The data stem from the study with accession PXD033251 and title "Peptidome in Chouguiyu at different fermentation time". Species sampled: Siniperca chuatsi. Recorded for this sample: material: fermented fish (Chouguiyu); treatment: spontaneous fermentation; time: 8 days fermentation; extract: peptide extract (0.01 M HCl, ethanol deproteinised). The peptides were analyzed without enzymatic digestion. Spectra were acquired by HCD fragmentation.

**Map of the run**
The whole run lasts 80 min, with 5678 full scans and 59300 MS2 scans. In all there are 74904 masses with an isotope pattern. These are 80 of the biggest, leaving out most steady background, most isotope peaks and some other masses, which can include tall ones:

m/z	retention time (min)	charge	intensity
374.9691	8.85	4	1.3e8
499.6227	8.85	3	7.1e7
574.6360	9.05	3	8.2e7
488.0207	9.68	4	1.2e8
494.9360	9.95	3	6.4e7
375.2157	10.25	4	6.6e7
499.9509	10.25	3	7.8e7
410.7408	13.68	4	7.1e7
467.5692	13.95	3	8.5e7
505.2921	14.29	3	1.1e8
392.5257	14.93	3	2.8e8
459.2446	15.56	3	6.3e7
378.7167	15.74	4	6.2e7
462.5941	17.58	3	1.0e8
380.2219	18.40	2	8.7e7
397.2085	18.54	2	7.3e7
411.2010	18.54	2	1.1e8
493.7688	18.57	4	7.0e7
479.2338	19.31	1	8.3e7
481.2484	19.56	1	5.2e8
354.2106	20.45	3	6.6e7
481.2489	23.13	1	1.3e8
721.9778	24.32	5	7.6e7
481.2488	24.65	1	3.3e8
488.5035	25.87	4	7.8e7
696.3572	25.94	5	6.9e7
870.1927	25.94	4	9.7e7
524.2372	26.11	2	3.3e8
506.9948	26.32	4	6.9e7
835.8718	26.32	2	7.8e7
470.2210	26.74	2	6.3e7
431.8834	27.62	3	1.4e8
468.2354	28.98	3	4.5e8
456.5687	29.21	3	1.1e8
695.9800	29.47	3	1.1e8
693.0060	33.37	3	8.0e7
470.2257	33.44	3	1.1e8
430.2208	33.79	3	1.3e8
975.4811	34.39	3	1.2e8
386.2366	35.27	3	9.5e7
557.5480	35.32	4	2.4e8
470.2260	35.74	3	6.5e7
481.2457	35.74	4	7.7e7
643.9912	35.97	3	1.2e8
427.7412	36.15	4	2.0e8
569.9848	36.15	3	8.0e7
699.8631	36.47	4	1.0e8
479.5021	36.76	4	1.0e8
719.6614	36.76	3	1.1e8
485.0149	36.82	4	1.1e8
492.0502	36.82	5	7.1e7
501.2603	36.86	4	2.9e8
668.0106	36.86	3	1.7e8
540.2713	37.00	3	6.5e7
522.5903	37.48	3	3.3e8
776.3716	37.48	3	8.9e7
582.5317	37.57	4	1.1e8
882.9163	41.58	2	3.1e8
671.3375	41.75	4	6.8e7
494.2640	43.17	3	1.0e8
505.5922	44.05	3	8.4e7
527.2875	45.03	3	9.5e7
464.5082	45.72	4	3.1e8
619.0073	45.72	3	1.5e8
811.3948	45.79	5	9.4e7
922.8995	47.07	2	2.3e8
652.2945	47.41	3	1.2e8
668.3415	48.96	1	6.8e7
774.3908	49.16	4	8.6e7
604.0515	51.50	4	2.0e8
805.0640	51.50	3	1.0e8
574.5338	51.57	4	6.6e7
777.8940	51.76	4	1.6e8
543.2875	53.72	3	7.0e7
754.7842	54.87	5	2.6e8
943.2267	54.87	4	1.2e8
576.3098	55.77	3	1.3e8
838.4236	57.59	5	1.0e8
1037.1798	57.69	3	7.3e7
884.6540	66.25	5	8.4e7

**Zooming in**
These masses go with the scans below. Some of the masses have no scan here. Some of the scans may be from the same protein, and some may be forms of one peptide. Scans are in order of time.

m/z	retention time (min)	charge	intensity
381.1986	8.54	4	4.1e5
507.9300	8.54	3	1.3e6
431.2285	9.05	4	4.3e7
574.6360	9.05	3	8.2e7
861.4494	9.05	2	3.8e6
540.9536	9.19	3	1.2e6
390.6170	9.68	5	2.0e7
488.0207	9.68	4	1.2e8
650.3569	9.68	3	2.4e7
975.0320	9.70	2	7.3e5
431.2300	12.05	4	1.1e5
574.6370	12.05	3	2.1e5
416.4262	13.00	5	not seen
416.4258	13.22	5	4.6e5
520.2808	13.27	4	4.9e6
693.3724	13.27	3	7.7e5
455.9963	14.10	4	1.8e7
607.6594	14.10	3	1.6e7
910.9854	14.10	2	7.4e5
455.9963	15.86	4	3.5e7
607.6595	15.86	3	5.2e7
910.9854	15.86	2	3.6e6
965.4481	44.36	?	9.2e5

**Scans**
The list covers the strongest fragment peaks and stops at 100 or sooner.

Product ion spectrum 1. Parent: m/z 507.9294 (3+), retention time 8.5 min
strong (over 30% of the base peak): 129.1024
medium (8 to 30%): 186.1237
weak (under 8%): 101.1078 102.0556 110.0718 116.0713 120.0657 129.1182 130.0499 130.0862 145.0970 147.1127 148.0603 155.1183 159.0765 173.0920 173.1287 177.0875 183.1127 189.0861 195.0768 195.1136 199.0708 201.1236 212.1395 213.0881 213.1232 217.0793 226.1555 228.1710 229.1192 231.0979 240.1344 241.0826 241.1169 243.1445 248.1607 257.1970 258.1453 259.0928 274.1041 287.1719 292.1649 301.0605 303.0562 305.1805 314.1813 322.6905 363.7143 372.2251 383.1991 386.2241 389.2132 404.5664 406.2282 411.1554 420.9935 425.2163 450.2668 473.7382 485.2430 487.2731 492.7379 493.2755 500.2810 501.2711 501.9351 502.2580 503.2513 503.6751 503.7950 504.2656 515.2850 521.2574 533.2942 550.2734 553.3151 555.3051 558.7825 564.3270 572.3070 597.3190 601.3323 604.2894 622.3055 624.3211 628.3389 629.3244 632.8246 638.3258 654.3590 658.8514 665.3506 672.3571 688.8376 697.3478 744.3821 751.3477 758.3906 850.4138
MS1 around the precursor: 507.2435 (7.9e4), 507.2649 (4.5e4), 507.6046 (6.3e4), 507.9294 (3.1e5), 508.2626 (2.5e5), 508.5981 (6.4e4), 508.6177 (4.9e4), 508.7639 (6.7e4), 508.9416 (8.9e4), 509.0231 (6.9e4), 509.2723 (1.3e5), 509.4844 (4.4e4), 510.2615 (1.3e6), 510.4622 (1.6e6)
Assignment: KEGGKATVETDTGKT
Match probability: 99%
From: Fast skeletal muscle myosin heavy chain isoform 3 (G0YU50, Siniperca chuatsi)
Explained peaks: {"y1-H2O": 102.0556, "b2-H2O": 240.1344, "y7": 751.3477, "y1": 120.0657, "y4": 406.2282, "a3": 287.1719, "b5": 500.2810, "precursor-NH3+++": 502.2580, "y2": 248.1607, "y6": 622.3055, "b2": 258.1453, "a1": 101.1078, "b7": 672.3571, "y3": 305.1805, "b10++": 501.2711, "y5": 521.2574, "b11++": 558.7825, "b2-NH3": 241.1169, "precursor-H2O+++": 501.9351, "y14++": 697.3478, "y13++": 632.8246, "internal-GGK": 243.1445, "y5-H2O": 503.2513, "b7-H2O": 654.3590, "b11-NH3++": 550.2734, "y14-NH3++": 688.8376, "internal-GGKA": 314.1813, "b8++": 386.2241, "y8": 850.4138, "y6-H2O": 604.2894, "y13-NH3++": 624.3211, "internal-DTG": 274.1041, "y2-NH3++": 116.0713, "b6-H2O": 553.3151}

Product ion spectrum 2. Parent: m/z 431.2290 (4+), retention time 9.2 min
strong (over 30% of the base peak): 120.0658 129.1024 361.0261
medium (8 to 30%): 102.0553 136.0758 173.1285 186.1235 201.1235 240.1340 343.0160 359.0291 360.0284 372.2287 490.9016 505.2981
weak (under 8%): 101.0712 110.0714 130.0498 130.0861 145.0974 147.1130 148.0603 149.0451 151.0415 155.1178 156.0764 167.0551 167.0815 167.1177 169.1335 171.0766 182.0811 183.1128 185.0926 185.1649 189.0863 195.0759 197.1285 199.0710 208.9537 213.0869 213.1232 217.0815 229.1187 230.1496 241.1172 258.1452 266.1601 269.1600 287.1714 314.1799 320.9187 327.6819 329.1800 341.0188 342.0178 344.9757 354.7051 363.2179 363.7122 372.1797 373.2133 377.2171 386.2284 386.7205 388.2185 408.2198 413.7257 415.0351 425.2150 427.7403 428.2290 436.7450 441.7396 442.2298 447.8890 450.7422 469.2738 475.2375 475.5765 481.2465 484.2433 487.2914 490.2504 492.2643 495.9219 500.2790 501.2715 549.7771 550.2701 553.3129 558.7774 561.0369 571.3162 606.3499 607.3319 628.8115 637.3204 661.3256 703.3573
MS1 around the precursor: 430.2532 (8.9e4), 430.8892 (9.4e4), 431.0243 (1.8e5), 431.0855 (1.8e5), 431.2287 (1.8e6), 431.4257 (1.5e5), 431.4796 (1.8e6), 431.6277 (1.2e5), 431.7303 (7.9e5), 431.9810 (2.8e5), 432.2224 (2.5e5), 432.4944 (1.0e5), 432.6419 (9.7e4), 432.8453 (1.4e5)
Against scan 1, the neutral mass is about 200.12 Da heavier. Recurring here: scan 1's b2, b5, b8++, b10++, b11++ and y1. Shifted by that mass: scan 1's y3 to 505.2981 (y5 here), y4 to 606.3499 (y6 here).
Assignment: KEGGKATVETDTGKTVT
Match probability: 99%
From: Fast skeletal muscle myosin heavy chain isoform 3 (G0YU50, Siniperca chuatsi)
Explained peaks: {"y1": 120.0658, "y1-H2O": 102.0553, "y5": 505.2981, "y2-H2O": 201.1235, "b2-H2O": 240.1340, "b8++": 386.2284, "y5-H2O": 487.2914, "a3": 287.1714, "b11++": 558.7774, "b10-H2O++": 492.2643, "b8-H2O++": 377.2171, "y6": 606.3499, "b9++": 450.7422, "internal-TGKT": 388.2185, "b9-NH3++": 442.2298, "b5": 500.2790, "b2": 258.1452, "b11-NH3++": 550.2701, "b10++": 501.2715, "b11-H2O++": 549.7771, "a2": 230.1496, "y7-H2O": 703.3573, "b7-H2O++": 327.6819, "b13-H2O++": 628.8115, "b6-H2O": 553.3129, "internal-GGKA": 314.1799, "b9-H2O++": 441.7396, "b2-NH3": 241.1172, "b6": 571.3162}

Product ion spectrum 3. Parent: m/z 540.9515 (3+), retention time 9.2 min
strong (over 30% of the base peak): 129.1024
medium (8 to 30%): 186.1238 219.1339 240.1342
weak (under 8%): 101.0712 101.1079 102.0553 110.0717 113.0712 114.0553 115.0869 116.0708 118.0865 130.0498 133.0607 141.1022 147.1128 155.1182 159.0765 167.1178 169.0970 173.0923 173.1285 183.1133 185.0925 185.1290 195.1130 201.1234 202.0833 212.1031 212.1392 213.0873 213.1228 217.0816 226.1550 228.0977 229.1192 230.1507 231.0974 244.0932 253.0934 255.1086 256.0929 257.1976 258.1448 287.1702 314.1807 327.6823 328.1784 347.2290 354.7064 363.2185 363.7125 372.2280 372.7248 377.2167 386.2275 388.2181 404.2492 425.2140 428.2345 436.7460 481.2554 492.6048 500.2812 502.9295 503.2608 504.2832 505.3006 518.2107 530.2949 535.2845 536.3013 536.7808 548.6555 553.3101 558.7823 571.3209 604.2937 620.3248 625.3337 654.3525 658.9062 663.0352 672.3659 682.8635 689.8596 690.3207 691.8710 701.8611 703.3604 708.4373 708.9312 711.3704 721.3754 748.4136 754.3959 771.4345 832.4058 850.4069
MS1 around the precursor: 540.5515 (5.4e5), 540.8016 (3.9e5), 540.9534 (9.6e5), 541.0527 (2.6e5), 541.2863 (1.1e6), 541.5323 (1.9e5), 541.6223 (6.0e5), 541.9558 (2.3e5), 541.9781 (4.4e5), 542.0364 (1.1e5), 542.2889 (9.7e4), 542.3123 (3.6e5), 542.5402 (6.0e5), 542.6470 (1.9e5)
Relative to scan 1, this peptide measures about 99.07 Da heavier. Recurring here: that scan's b2, b5, b7, b8++ and b11++. Moved by the same mass: that scan's y1 to 219.1339 (y2 here), y2 to 347.2290 (y3 here), y3 to 404.2492 (y4 here), y4 to 505.3006 (y5 here), y5 to 620.3248 (y6 here).
Assignment: KEGGKATVETDTGKTV
Match probability: 99%
From: Fast skeletal muscle myosin heavy chain isoform 3 (G0YU50, Siniperca chuatsi)
Explained peaks: {"y2": 219.1339, "b2-H2O": 240.1342, "y2-H2O": 201.1234, "immonium E": 102.0553, "y5": 505.3006, "a3": 287.1702, "y7": 721.3754, "precursor-NH3+++": 535.2845, "y8": 850.4069, "b7": 672.3659, "y6": 620.3248, "internal-GGKA": 314.1807, "a2": 230.1507, "b2": 258.1448, "y1": 118.0865, "y8-H2O": 832.4058, "y3": 347.2290, "y12++": 625.3337, "a1": 101.1079, "y4": 404.2492, "b5": 500.2812, "b11++": 558.7823, "b7-H2O": 654.3525, "b6-H2O": 553.3101, "internal-TGKT": 388.2181, "b8": 771.4345, "b6": 571.3209, "b7-H2O++": 327.6823, "b8-H2O++": 377.2167, "internal-EGG": 244.0932, "b7-NH3++": 328.1784, "b8++": 386.2275, "y7-H2O": 703.3604, "b14++": 701.8611}

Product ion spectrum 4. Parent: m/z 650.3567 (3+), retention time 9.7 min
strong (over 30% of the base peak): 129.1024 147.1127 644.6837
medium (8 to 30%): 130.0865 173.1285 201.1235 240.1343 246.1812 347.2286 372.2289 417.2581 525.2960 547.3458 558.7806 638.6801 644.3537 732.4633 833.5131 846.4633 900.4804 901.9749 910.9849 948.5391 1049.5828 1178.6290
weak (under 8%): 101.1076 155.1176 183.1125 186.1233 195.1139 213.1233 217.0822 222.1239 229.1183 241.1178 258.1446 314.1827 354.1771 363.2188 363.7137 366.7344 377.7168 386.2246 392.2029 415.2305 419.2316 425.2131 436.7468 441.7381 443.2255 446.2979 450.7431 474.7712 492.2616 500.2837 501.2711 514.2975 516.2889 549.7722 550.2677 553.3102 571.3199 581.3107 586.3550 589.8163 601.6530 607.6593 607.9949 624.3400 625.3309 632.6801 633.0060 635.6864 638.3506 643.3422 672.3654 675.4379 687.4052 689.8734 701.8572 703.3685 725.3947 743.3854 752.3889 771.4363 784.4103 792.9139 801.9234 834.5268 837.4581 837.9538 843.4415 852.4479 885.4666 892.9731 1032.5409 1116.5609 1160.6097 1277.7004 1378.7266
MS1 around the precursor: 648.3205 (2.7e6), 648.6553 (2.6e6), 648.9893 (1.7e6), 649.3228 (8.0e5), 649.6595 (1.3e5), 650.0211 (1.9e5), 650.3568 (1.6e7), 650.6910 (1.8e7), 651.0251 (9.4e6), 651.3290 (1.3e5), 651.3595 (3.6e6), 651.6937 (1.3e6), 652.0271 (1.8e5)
Against scan 2, the neutral mass is about 227.16 Da heavier. Recurring here: that scan's b2, b5, b6, b8++, b9++, b10++ and b11++. Shifted by that mass: that scan's y1 to 347.2286 (y3 here), y5 to 732.4633 (y7 here), y6 to 833.5131 (y8 here).
Assignment: KEGGKATVETDTGKTVTVK
Match probability: 99%
From: Fast skeletal muscle myosin heavy chain isoform 3 (G0YU50, Siniperca chuatsi)
Explained peaks: {"y1-H2O": 129.1024, "precursor-NH3+++": 644.6837, "y1": 147.1127, "precursor-H2O+++": 644.3537, "y17++": 846.4633, "y8++": 417.2581, "y18++": 910.9849, "b2-H2O": 240.1343, "y1-NH3": 130.0865, "y8": 833.5131, "y10": 1049.5828, "y7": 732.4633, "y3": 347.2286, "b18++": 901.9749, "y10++": 525.2960, "y11": 1178.6290, "y5": 547.3458, "y9": 948.5391, "y2": 246.1812, "internal-TV-CO": 173.1285, "b11++": 558.7806, "internal-TV": 201.1235, "b9": 900.4804, "internal-GK": 186.1233, "b17++": 852.4479, "b5": 500.2837, "b2": 258.1446, "y9++": 474.7712, "b16++": 801.9234, "b18-H2O++": 892.9731, "b11": 1116.5609, "b17-H2O++": 843.4415, "b8": 771.4363, "y18+++ 13C": 607.9949, "b14++": 701.8572, "y6": 675.4379, "y17-NH3++": 837.9538, "b15++": 752.3889, "y14++": 725.3947, "b10++": 501.2711, "y4": 446.2979, "y18+++": 607.6593, "b6": 571.3199, "y11++": 589.8163, "b15-H2O++": 743.3854, "b16-H2O++": 792.9139, "b6-H2O": 553.3102, "b7": 672.3654, "b9++": 450.7431, "internal-GGKA": 314.1827, "b8++": 386.2246, "b2-NH3": 241.1178, "b10-H2O++": 492.2616, "y17-H2O++": 837.4581, "y11-NH3++": 581.3107, "b11-NH3++": 550.2677, "a1": 101.1076, "b4-H2O": 354.1771, "b11-H2O++": 549.7722, "y7++": 366.7344, "y12": 1277.7004, "y13++": 689.8734, "internal-VE": 229.1183, "internal-TD": 217.0822, "y11-H2O": 1160.6097, "b9-H2O++": 441.7381, "y10-H2O++": 516.2889, "internal-TV-H2O": 183.1125}

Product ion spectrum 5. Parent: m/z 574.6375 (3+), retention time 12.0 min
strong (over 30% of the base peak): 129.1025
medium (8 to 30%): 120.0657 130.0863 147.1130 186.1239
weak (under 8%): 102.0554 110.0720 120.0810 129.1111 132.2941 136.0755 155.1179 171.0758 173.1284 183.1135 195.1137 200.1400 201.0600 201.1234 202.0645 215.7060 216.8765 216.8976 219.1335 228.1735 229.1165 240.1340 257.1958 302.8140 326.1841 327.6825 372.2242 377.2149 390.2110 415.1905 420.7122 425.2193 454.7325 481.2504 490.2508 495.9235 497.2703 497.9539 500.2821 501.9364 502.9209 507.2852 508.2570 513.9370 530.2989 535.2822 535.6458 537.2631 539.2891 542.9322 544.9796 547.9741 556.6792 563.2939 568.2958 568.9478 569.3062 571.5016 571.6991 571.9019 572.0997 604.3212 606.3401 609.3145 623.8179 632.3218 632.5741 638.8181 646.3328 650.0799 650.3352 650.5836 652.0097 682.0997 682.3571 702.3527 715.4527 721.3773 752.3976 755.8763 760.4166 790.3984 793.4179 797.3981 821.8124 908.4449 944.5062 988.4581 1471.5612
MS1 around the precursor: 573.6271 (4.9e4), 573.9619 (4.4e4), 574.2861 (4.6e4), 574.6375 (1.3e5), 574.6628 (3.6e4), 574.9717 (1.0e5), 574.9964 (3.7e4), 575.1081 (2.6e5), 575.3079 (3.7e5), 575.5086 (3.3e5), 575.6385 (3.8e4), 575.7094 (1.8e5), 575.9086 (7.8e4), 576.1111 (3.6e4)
The same neutral mass as scan 2, in a different charge state, but 3 min later. Recurring here: that scan's b5, y1 and y6.
Assignment: KEGGKATVETDTGKTVT
Match probability: 90%
From: Fast skeletal muscle myosin heavy chain isoform 3 (G0YU50, Siniperca chuatsi)
Explained peaks: {"y1": 120.0657, "y1-H2O": 102.0554, "y2-H2O": 201.1234, "b12++": 609.3145, "b2-H2O": 240.1340, "y6": 606.3401, "b15++": 752.3976, "y7": 721.3773, "b16-NH3++": 793.4179, "y16++": 797.3981, "y2": 219.1335, "b5": 500.2821, "b7-H2O++": 327.6825, "b8-H2O++": 377.2149}

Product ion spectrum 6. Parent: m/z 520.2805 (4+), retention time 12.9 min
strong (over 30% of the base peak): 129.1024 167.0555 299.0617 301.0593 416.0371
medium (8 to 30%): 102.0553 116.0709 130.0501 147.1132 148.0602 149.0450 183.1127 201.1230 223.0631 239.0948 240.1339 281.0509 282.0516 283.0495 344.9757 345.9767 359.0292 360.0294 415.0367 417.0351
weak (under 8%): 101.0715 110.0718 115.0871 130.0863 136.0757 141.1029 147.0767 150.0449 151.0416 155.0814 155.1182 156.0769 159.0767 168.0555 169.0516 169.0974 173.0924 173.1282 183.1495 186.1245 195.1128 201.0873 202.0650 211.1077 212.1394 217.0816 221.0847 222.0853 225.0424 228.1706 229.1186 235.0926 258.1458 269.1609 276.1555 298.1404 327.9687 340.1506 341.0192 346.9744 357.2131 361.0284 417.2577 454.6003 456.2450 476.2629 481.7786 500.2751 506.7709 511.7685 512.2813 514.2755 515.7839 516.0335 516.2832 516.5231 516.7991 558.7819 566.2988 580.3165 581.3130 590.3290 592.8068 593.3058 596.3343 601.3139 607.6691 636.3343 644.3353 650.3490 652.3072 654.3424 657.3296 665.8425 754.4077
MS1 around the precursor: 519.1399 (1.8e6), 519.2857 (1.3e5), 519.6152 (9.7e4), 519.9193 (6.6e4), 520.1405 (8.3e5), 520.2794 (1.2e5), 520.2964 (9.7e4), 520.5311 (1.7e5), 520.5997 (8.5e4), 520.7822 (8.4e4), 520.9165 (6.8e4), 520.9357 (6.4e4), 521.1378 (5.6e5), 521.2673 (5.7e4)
Against scan 4, the neutral mass is about 129.04 Da heavier. Shared peaks include scan 4's b2, b5 and b11++. Shifted by that mass, divided by the ion's charge: scan 4's y1 to 276.1555 (y2 here), y3 to 476.2629 (y4 here), y8++ to 481.7786 (y9++ here), y11++ to 654.3424 (y12++ here), y13++ to 754.4077 (y14++ here).
Assignment: KEGGKATVETDTGKTVTVKE
Match probability: 90%
From: Fast skeletal muscle myosin heavy chain isoform 3 (G0YU50, Siniperca chuatsi)
Explained peaks: {"y1": 148.0602, "immonium E": 102.0553, "b2-H2O": 240.1339, "y1-H2O": 130.0501, "y2": 276.1555, "b2": 258.1458, "y12++": 654.3424, "precursor-NH3++++": 516.0335, "precursor-NH3++++ 13C": 516.2832, "precursor-H2O++++": 515.7839, "b3-NH3": 298.1404, "y18+++": 607.6691, "y3-H2O": 357.2131, "y9++": 481.7786, "y4": 476.2629, "b5": 500.2751, "b11++": 558.7819, "y11-NH3++": 581.3130, "y14++": 754.4077}

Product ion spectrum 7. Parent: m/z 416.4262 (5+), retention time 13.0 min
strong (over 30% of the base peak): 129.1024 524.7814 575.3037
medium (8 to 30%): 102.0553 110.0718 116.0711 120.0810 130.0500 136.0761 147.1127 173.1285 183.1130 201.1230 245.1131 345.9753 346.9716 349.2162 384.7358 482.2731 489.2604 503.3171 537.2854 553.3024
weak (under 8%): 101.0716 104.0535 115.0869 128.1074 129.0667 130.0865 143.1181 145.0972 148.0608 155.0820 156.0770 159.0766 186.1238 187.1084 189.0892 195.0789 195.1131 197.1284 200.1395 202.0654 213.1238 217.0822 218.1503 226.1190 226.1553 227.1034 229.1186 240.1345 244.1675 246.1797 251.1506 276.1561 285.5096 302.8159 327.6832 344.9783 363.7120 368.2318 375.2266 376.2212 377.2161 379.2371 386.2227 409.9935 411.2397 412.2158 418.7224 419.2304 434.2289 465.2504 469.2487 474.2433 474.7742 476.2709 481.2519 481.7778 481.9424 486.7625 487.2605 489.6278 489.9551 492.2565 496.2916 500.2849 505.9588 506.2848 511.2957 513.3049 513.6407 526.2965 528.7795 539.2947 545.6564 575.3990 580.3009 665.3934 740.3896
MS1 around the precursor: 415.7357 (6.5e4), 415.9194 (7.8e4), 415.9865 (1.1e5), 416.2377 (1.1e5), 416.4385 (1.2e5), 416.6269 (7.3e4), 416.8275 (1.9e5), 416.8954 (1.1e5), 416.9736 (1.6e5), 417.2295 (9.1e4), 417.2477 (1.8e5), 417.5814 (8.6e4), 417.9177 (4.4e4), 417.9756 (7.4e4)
Same neutral mass as scan 6, in a different charge state and at about the same time. Shared peaks include that scan's b5, y1, y2, y4 and y9++.
Assignment: KEGGKATVETDTGKTVTVKE
Match probability: 90%
From: Fast skeletal muscle myosin heavy chain isoform 3 (G0YU50, Siniperca chuatsi)
Explained peaks: {"b5-H2O": 482.2731, "immonium E": 102.0553, "y1-H2O": 130.0500, "y2": 276.1561, "y4": 476.2709, "b2-H2O": 240.1345, "y1": 148.0608, "y3": 375.2266, "b5": 500.2849, "b8-H2O++": 377.2161, "y10++": 539.2947, "y9++": 481.7778, "b8++": 386.2227, "b7-H2O++": 327.6832}

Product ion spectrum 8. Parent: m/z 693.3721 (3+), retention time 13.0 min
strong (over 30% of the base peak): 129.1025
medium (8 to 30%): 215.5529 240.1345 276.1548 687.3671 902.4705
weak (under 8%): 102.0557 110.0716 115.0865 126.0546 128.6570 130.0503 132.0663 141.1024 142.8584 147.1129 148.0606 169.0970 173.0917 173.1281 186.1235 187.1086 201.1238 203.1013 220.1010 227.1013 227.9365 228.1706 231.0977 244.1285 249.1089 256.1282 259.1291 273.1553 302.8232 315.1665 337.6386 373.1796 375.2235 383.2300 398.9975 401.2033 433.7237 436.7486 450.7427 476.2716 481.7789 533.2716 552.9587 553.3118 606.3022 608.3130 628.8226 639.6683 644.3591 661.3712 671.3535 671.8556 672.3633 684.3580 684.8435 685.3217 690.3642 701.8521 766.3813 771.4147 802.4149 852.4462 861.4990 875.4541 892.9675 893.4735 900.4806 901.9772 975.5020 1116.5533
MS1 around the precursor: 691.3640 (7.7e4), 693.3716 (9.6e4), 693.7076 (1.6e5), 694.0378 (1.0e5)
The same neutral mass as scan 7, in a different charge state and at about the same time. Recurring here: that scan's y1, y2, y3, y4 and y9++.
Assignment: KEGGKATVETDTGKTVTVKE
Match probability: 99%
From: Fast skeletal muscle myosin heavy chain isoform 3 (G0YU50, Siniperca chuatsi)
Explained peaks: {"y2": 276.1548, "b2-H2O": 240.1345, "precursor-H2O+++": 687.3671, "y18-NH3++": 902.4705, "b18++": 901.9772, "y1": 148.0606, "b18-NH3++": 893.4735, "b7": 672.3633, "b17++": 852.4462, "y19++": 975.5020, "b18-H2O++": 892.9675, "immonium E": 102.0557, "y2-NH3": 259.1291, "b9": 900.4806, "y9++": 481.7789, "y8": 861.4990, "y1-H2O": 130.0503, "b11": 1116.5533, "y3": 375.2235, "y4": 476.2716, "internal-ATVE": 401.2033, "b6-H2O": 553.3118, "b3": 315.1665, "b9++": 450.7427}

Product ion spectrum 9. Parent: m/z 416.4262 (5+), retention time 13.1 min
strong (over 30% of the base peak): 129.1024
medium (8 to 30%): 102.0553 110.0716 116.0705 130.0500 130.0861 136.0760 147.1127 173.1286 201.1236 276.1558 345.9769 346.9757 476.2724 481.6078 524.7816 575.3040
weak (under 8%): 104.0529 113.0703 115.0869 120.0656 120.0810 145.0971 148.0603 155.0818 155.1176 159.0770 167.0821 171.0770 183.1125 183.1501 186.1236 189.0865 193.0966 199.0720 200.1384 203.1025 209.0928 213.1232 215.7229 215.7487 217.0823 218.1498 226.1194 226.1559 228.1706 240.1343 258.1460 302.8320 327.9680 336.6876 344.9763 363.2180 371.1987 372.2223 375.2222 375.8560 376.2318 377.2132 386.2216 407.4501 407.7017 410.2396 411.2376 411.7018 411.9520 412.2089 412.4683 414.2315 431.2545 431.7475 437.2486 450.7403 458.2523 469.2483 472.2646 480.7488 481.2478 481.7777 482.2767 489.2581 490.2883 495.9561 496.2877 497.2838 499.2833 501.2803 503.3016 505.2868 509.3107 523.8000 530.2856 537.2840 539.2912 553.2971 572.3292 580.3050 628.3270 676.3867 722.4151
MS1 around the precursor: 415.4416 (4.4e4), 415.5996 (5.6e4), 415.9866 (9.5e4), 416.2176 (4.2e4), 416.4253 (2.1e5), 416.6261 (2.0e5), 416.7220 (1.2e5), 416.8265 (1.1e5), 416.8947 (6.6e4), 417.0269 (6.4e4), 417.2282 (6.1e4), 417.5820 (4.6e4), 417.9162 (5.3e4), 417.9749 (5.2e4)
The same precursor as scan 7 and at about the same time. Shared peaks include that scan's b8++, y1, y2, y3, y4, y9++ and y10++.
Assignment: KEGGKATVETDTGKTVTVKE
Match probability: 99%
From: Fast skeletal muscle myosin heavy chain isoform 3 (G0YU50, Siniperca chuatsi)
Explained peaks: {"immonium E": 102.0553, "y2": 276.1558, "y1-H2O": 130.0500, "y4": 476.2724, "b5-H2O": 482.2767, "b8++": 386.2216, "y9++": 481.7777, "y1": 148.0603, "b8-H2O++": 377.2132, "y3": 375.2222, "y6": 676.3867, "b9++": 450.7403, "y8++": 431.2545, "y10++": 539.2912, "b2-H2O": 240.1343, "b7++": 336.6876, "b2": 258.1460, "y10-H2O++": 530.2856}

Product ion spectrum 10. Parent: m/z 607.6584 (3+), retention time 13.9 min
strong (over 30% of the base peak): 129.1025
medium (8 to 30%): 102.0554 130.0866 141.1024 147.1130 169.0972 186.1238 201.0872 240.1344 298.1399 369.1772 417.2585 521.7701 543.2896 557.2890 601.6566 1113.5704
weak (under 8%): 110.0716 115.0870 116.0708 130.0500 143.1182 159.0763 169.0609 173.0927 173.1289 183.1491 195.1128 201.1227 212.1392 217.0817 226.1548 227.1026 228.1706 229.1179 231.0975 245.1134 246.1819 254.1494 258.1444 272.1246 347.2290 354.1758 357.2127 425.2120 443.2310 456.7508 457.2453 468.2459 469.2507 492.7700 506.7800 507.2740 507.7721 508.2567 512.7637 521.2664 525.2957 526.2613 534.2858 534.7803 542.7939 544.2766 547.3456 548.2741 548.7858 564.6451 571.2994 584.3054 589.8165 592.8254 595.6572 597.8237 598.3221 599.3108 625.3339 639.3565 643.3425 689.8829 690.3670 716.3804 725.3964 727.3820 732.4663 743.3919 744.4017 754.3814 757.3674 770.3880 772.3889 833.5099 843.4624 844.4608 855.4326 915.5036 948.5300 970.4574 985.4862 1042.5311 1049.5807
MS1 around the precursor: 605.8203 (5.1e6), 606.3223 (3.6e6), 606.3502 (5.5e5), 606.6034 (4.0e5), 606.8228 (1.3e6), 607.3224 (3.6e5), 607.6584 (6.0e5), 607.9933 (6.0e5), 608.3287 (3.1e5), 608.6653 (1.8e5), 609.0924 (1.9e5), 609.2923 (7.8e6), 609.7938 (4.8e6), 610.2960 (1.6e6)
Compared with scan 4, the neutral mass is about 128.09 Da lighter. The peaks in common include scan 4's y8, y8++, y9, y10, y10++, y11++, y13++ and y14++. Moved by the same mass: that scan's b6 to 443.2310 (b5 here), b7 to 544.2766 (b6 here), b8 to 643.3425 (b7 here), b9 to 772.3889 (b8 here).
Assignment: EGGKATVETDTGKTVTVK
Match probability: 99%
From: Fast skeletal muscle myosin heavy chain isoform 3 (G0YU50, Siniperca chuatsi)
Explained peaks: {"y1-H2O": 129.1025, "y1": 147.1130, "precursor-H2O+++": 601.6566, "a1": 102.0554, "y8++": 417.2585, "y1-NH3": 130.0866, "b7-H2O": 625.3339, "y10++": 525.2957, "y7": 732.4663, "y14++": 725.3964, "y8": 833.5099, "y5": 547.3456, "y2": 246.1819, "b5-H2O": 425.2120, "b6-H2O": 526.2613, "y17+++": 564.6451, "y11++": 589.8165, "y13++": 689.8829, "b9-H2O": 855.4326, "b5": 443.2310, "y12++": 639.3565, "b4-H2O": 354.1758, "b8-H2O": 754.3814, "b6": 544.2766, "a2": 159.0763, "y14-H2O++": 716.3804, "y3": 347.2290, "b7": 643.3425, "y2-H2O": 228.1706, "b10-H2O": 970.4574, "y9": 948.5300, "b8": 772.3889, "b2-H2O": 169.0609, "y10": 1049.5807}

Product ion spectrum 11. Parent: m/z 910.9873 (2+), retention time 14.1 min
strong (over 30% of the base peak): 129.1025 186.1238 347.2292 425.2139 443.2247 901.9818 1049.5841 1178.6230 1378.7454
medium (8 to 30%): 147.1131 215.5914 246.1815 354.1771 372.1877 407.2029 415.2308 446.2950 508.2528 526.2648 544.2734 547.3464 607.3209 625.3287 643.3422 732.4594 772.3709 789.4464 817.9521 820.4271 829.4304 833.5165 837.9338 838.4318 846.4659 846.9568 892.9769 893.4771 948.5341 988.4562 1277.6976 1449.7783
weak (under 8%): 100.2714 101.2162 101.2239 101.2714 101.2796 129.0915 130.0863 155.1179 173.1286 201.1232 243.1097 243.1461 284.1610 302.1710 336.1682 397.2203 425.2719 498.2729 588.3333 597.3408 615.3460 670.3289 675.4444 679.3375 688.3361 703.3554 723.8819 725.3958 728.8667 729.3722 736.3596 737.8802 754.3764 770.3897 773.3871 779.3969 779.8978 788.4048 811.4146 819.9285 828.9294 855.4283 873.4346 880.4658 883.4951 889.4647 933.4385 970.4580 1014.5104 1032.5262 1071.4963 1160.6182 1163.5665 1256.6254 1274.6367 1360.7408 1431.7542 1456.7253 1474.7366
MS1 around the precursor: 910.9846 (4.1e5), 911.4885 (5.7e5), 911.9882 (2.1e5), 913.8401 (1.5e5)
Same neutral mass as scan 10, in a different charge state and at about the same time. Recurring here: that scan's y2, y3, y5, y7, y8, y9, y10 and y14++.
Assignment: EGGKATVETDTGKTVTVK
Match probability: 99%
From: Fast skeletal muscle myosin heavy chain isoform 3 (G0YU50, Siniperca chuatsi)
Explained peaks: {"precursor-H2O++": 901.9818, "y1-H2O": 129.1025, "internal-GK": 186.1238, "y11": 1178.6230, "b5-H2O": 425.2139, "b5": 443.2247, "y13": 1378.7454, "y3": 347.2292, "y10": 1049.5841, "b7": 643.3422, "y14": 1449.7783, "y8": 833.5165, "y12": 1277.6976, "b4-H2O": 354.1771, "b6": 544.2734, "b4": 372.1877, "b7-H2O": 625.3287, "y5": 547.3464, "y2": 246.1815, "y1": 147.1131, "b6-H2O": 526.2648, "y9": 948.5341, "y4": 446.2950, "b10": 988.4562, "a5": 415.2308, "y15++": 789.4464, "b17++ 13C": 838.4318, "y7": 732.4594, "y16++": 817.9521, "b17-NH3++": 829.4304, "b17++": 837.9338, "y17++": 846.4659, "b17-H2O++": 828.9294, "internal-GGK": 243.1461, "b10-H2O": 970.4580, "y14++": 725.3958, "b8-H2O": 754.3764, "y11-H2O": 1160.6182, "b15": 1474.7366, "b16-H2O++ 13C": 779.8978, "internal-TV-CO": 173.1286, "internal-TV": 201.1232, "b14-H2O++": 679.3375, "b15-NH3++": 729.3722, "y13-H2O": 1360.7408, "b14++": 688.3361, "internal-TVT-H2O": 284.1610, "b16++": 788.4048, "y1-NH3": 130.0863, "y6": 675.4444, "b15-H2O++": 728.8667, "a7": 615.3460, "b15-H2O": 1456.7253, "y14-H2O": 1431.7542, "b9-H2O": 855.4283, "b15++": 737.8802, "b16-H2O++": 779.3969, "internal-TVT": 302.1710, "b13": 1274.6367, "b9": 873.4346, "b11-H2O": 1071.4963, "b13-H2O": 1256.6254}

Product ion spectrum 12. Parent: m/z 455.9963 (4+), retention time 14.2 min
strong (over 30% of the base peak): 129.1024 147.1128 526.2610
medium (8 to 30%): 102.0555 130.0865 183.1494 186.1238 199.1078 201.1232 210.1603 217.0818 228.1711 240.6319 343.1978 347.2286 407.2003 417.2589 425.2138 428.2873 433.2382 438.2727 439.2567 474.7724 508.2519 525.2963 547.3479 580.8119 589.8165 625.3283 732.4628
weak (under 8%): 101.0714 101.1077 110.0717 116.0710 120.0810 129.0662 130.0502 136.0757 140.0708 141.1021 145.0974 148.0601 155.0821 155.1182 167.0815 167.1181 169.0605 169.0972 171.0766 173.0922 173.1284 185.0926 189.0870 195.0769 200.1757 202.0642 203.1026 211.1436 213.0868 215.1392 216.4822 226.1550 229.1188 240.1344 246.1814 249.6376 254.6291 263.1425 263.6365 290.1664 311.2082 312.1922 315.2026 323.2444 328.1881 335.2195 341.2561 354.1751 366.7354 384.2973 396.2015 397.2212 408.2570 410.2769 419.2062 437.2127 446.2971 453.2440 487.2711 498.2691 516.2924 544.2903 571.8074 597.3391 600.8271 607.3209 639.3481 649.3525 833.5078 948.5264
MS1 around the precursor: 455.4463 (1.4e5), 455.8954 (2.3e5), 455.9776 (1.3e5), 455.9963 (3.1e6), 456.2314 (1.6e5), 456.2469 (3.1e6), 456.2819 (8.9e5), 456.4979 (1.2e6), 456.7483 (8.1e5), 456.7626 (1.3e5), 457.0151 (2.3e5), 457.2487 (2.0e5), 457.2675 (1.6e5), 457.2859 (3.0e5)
The same neutral mass as scan 10, at another charge and at about the same time. Recurring here: scan 10's y5, y7, y8, y8++, y9, y10++, y11++ and y12++.
Assignment: EGGKATVETDTGKTVTVK
Match probability: 99%
From: Fast skeletal muscle myosin heavy chain isoform 3 (G0YU50, Siniperca chuatsi)
Explained peaks: {"y1-H2O": 129.1024, "y1": 147.1128, "b6-H2O": 526.2610, "a1": 102.0555, "y10++": 525.2963, "y11-H2O++": 580.8119, "y4-H2O": 428.2873, "y8++": 417.2589, "y1-NH3": 130.0865, "y11++": 589.8165, "b5-H2O": 425.2138, "y9++": 474.7724, "y2-H2O": 228.1711, "y5": 547.3479, "b7-H2O": 625.3283, "y3": 347.2286, "y7": 732.4628, "immonium K": 101.1077, "y2": 246.1814, "b4-H2O": 354.1751, "y4-NH3++": 215.1392, "y9": 948.5264, "b2-H2O": 169.0605, "y10-H2O++": 516.2924, "y7++": 366.7354, "y8": 833.5078, "b6-H2O++": 263.6365, "y4": 446.2971, "y8-H2O++": 408.2570, "y12++": 639.3481}

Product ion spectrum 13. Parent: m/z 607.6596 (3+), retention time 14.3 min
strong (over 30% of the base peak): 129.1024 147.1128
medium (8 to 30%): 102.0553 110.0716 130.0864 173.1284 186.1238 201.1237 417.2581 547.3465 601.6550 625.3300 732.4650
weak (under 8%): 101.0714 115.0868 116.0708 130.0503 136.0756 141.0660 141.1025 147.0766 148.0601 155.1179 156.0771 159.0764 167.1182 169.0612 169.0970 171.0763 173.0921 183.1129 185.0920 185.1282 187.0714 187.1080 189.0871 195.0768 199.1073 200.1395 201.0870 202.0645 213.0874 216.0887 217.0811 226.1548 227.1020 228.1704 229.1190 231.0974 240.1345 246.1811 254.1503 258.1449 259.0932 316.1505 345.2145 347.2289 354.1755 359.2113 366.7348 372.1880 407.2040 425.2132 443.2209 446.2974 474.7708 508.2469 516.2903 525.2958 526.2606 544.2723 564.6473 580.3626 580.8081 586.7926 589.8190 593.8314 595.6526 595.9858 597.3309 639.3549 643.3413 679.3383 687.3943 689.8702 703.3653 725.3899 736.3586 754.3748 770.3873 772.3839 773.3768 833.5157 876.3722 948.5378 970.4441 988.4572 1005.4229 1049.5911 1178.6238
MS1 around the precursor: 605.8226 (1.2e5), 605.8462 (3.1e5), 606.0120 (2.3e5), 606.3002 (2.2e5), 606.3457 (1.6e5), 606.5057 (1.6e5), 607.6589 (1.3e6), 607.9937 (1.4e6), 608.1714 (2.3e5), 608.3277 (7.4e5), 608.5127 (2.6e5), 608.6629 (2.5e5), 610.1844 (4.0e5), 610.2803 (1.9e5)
Same neutral mass as scan 12, at another charge and at about the same time. Recurring here: that scan's y7++, y8, y8++, y9, y9++, y10++, y11++ and y12++.
Assignment: EGGKATVETDTGKTVTVK
Match probability: 99%
From: Fast skeletal muscle myosin heavy chain isoform 3 (G0YU50, Siniperca chuatsi)
Explained peaks: {"y1-H2O": 129.1024, "y1": 147.1128, "precursor-H2O+++": 601.6550, "y1-NH3": 130.0864, "internal-GK": 186.1238, "a1": 102.0553, "y8++": 417.2581, "internal-TV-CO": 173.1284, "internal-TV": 201.1237, "b7-H2O": 625.3300, "y7": 732.4650, "y5": 547.3465, "y14++": 725.3899, "y10++": 525.2958, "y2": 246.1811, "b5-H2O": 425.2132, "b6-H2O": 526.2606, "internal-TD": 217.0811, "y8": 833.5157, "y13++": 689.8702, "b8-H2O": 754.3748, "y3": 347.2289, "y10": 1049.5911, "y9": 948.5378, "b7": 643.3413, "y11++": 589.8190, "b8": 772.3839, "b5": 443.2209, "b6": 544.2723, "b4-H2O": 354.1755, "b10-H2O": 970.4441, "y17+++": 564.6473, "internal-AT": 173.0921, "y9++": 474.7708, "y12++": 639.3549, "b2-H2O": 169.0612, "b14-H2O++": 679.3383, "a2": 159.0764, "y2-H2O": 228.1704, "internal-ET": 231.0974, "y11-H2O++": 580.8081, "y4": 446.2974, "internal-ET-H2O": 213.0874, "y7++": 366.7348, "b2": 187.0714, "internal-TD-CO": 189.0871, "internal-VE": 229.1190, "y11": 1178.6238, "internal-KA": 200.1395, "b10": 988.4572, "internal-TV-H2O": 183.1129, "y10-H2O++": 516.2903, "b4": 372.1880}

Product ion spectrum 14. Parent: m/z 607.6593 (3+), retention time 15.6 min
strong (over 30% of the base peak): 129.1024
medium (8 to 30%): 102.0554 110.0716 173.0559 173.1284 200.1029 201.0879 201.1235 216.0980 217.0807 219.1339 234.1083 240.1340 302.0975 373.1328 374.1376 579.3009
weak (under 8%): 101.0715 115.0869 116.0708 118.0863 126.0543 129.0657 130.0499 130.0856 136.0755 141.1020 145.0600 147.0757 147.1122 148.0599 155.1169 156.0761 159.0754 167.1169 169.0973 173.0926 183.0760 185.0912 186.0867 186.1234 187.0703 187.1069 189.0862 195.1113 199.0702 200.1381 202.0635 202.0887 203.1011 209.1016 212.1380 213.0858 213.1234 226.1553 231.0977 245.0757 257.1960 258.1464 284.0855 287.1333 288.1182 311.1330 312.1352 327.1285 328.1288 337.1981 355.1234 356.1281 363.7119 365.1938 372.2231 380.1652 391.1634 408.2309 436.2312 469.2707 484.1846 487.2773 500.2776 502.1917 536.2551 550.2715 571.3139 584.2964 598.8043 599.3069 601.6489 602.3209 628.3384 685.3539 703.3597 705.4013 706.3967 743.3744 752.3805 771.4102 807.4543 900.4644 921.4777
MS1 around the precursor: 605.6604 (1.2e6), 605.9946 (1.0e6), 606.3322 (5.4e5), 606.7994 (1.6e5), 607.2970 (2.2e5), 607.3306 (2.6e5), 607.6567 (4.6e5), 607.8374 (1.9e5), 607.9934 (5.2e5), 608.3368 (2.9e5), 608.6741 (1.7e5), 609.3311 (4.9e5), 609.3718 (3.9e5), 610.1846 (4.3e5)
Relative to scan 5, the neutral mass is about 99.07 Da heavier. Recurring here: that scan's b5 and b15++. Moved by the same mass: scan 5's y1 to 219.1339 (y2 here), y6 to 705.4013 (y7 here).
Assignment: KEGGKATVETDTGKTVTV
Match probability: 90%
From: Fast skeletal muscle myosin heavy chain isoform 3 (G0YU50, Siniperca chuatsi)
Explained peaks: {"y2": 219.1339, "immonium E": 102.0554, "y2-H2O": 201.1235, "b2-H2O": 240.1340, "y1": 118.0863, "b15++": 752.3805, "b2": 258.1464, "b11-NH3++": 550.2715, "precursor-H2O+++": 601.6489, "b15-H2O++": 743.3744, "y9": 921.4777, "b5": 500.2776, "y7": 705.4013, "b6": 571.3139, "b9": 900.4644}

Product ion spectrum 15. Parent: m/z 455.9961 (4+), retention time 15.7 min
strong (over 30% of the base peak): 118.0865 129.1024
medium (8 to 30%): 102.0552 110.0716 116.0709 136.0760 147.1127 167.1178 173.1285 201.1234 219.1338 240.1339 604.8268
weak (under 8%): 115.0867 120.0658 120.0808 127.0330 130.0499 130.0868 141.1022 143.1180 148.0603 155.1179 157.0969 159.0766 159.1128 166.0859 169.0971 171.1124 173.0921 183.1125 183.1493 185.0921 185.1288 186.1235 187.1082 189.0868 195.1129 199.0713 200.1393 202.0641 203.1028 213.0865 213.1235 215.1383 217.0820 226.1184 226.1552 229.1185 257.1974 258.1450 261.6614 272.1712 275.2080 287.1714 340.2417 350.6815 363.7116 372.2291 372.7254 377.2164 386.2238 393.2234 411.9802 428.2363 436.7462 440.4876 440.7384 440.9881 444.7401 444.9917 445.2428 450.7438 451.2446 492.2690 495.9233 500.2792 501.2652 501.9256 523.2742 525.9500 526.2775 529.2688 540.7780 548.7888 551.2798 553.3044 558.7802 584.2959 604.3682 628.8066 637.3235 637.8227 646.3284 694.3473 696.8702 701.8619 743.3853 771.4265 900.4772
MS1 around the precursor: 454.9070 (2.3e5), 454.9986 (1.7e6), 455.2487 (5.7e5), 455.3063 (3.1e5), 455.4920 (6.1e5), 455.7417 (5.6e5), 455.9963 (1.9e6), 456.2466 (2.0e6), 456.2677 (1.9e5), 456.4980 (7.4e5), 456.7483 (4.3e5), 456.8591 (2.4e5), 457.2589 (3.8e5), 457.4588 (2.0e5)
The same neutral mass as scan 14, at another charge and at about the same time. Shared peaks include scan 14's b2, b5, b9, y1 and y2.
Assignment: KEGGKATVETDTGKTVTV
Match probability: 99%
From: Fast skeletal muscle myosin heavy chain isoform 3 (G0YU50, Siniperca chuatsi)
Explained peaks: {"y1": 118.0865, "y2-H2O": 201.1234, "y2": 219.1338, "immonium E": 102.0552, "b2-H2O": 240.1339, "b11++": 558.7802, "b13++": 637.8227, "b8++": 386.2238, "b5": 500.2792, "a3": 287.1714, "y6": 604.3682, "b15-H2O++": 743.3853, "b10++": 501.2652, "b8-H2O++": 377.2164, "b13-H2O++": 628.8066, "b10-H2O++": 492.2690, "b6-H2O": 553.3044, "b2": 258.1450, "b8": 771.4265, "b14++": 701.8619, "b15+++": 501.9256, "b9": 900.4772, "b9++": 450.7438}

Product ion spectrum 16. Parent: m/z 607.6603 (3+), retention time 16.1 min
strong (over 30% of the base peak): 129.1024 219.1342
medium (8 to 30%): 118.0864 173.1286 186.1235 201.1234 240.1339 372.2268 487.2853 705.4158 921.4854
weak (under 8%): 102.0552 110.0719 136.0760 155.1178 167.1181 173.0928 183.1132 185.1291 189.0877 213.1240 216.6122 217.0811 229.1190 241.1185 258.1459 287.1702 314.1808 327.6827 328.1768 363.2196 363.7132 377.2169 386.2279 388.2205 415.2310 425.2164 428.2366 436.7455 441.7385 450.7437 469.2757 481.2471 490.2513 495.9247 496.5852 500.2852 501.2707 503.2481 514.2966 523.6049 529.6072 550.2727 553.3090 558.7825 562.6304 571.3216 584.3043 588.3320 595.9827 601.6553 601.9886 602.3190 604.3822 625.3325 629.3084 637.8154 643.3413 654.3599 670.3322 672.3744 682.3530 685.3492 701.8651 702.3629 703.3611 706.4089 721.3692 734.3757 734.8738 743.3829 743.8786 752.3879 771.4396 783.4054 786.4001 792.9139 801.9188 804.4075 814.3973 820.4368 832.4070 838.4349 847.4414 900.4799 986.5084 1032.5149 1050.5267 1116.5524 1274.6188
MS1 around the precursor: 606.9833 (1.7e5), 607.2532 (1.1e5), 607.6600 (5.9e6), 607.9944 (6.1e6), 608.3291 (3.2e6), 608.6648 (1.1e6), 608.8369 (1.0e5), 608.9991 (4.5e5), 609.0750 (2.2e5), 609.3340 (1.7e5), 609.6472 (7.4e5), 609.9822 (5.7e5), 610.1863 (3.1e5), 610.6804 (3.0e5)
The same precursor as scan 14 and at about the same time. The peaks in common include that scan's b5, b6, b9, b15++, y1, y2, y7 and y9.
Assignment: KEGGKATVETDTGKTVTV
Match probability: 99%
From: Fast skeletal muscle myosin heavy chain isoform 3 (G0YU50, Siniperca chuatsi)
Explained peaks: {"y2": 219.1342, "y2-H2O": 201.1234, "y1": 118.0864, "internal-GK": 186.1235, "b2-H2O": 240.1339, "y7": 705.4158, "y9": 921.4854, "y8": 820.4368, "precursor-NH3+++ 13C": 602.3190, "b15++": 752.3879, "b8": 771.4396, "b5": 500.2852, "a3": 287.1702, "b15-NH3++": 743.8786, "b11++": 558.7825, "immonium E": 102.0552, "b15-H2O++": 743.3829, "internal-TD": 217.0811, "b6-H2O": 553.3090, "b9": 900.4799, "b16++": 801.9188, "b14++ 13C": 702.3629, "b7": 672.3744, "b13++": 637.8154, "b14++": 701.8651, "b6": 571.3216, "y10": 1050.5267, "b8++": 386.2279, "precursor-NH3+++": 601.9886, "b16-H2O++": 792.9139, "b7-H2O++": 327.6827, "internal-VE": 229.1190, "internal-GGKA": 314.1808, "b9++": 450.7437, "b11-NH3++": 550.2727, "internal-TGKT": 388.2205, "internal-AT": 173.0928, "b2": 258.1459, "b7-H2O": 654.3599, "b8-H2O++": 377.2169, "b10++": 501.2707, "y10-H2O": 1032.5149, "internal-TD-CO": 189.0877, "b13-NH3++": 629.3084, "b2-NH3": 241.1185, "b9-H2O++": 441.7385, "precursor-H2O+++": 601.6553, "b13": 1274.6188, "b11": 1116.5524, "y17-NH3++": 838.4349, "b7-NH3++": 328.1768}

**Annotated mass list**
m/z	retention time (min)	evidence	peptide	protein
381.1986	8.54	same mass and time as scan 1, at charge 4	KEGGKATVETDTGKT	Fast skeletal muscle myosin heavy chain isoform 3 (G0YU50)
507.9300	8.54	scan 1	KEGGKATVETDTGKT	Fast skeletal muscle myosin heavy chain isoform 3 (G0YU50)
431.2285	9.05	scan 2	KEGGKATVETDTGKTVT	Fast skeletal muscle myosin heavy chain isoform 3 (G0YU50)
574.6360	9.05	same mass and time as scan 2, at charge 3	KEGGKATVETDTGKTVT	Fast skeletal muscle myosin heavy chain isoform 3 (G0YU50)
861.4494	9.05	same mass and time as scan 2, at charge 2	KEGGKATVETDTGKTVT	Fast skeletal muscle myosin heavy chain isoform 3 (G0YU50)
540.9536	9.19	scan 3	KEGGKATVETDTGKTV	Fast skeletal muscle myosin heavy chain isoform 3 (G0YU50)
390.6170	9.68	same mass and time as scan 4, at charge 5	KEGGKATVETDTGKTVTVK	Fast skeletal muscle myosin heavy chain isoform 3 (G0YU50)
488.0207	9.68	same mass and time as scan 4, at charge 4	KEGGKATVETDTGKTVTVK	Fast skeletal muscle myosin heavy chain isoform 3 (G0YU50)
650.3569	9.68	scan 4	KEGGKATVETDTGKTVTVK	Fast skeletal muscle myosin heavy chain isoform 3 (G0YU50)
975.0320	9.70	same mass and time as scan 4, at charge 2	KEGGKATVETDTGKTVTVK	Fast skeletal muscle myosin heavy chain isoform 3 (G0YU50)
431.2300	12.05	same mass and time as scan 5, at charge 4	KEGGKATVETDTGKTVT	Fast skeletal muscle myosin heavy chain isoform 3 (G0YU50)
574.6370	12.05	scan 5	KEGGKATVETDTGKTVT	Fast skeletal muscle myosin heavy chain isoform 3 (G0YU50)
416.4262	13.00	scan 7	KEGGKATVETDTGKTVTVKE	Fast skeletal muscle myosin heavy chain isoform 3 (G0YU50)
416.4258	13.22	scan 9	KEGGKATVETDTGKTVTVKE	Fast skeletal muscle myosin heavy chain isoform 3 (G0YU50)
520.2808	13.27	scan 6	KEGGKATVETDTGKTVTVKE	Fast skeletal muscle myosin heavy chain isoform 3 (G0YU50)
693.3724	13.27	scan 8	KEGGKATVETDTGKTVTVKE	Fast skeletal muscle myosin heavy chain isoform 3 (G0YU50)
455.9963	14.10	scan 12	EGGKATVETDTGKTVTVK	Fast skeletal muscle myosin heavy chain isoform 3 (G0YU50)
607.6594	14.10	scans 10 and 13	EGGKATVETDTGKTVTVK	Fast skeletal muscle myosin heavy chain isoform 3 (G0YU50)
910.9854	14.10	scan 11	EGGKATVETDTGKTVTVK	Fast skeletal muscle myosin heavy chain isoform 3 (G0YU50)
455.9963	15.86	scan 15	KEGGKATVETDTGKTVTV	Fast skeletal muscle myosin heavy chain isoform 3 (G0YU50)
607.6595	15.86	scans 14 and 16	KEGGKATVETDTGKTVTV	Fast skeletal muscle myosin heavy chain isoform 3 (G0YU50)
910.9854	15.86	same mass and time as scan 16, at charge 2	KEGGKATVETDTGKTVTV	Fast skeletal muscle myosin heavy chain isoform 3 (G0YU50)
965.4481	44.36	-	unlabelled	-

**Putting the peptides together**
- Scans 1, 2, 3, 4, 5, 6, 7, 8, 9, 10, 11, 12, 13, 14, 15 and 16: 7 peptides of Fast skeletal muscle myosin heavy chain isoform 3 (G0YU50, Siniperca chuatsi). These scans cover residues 55-74 of its 1937 residues.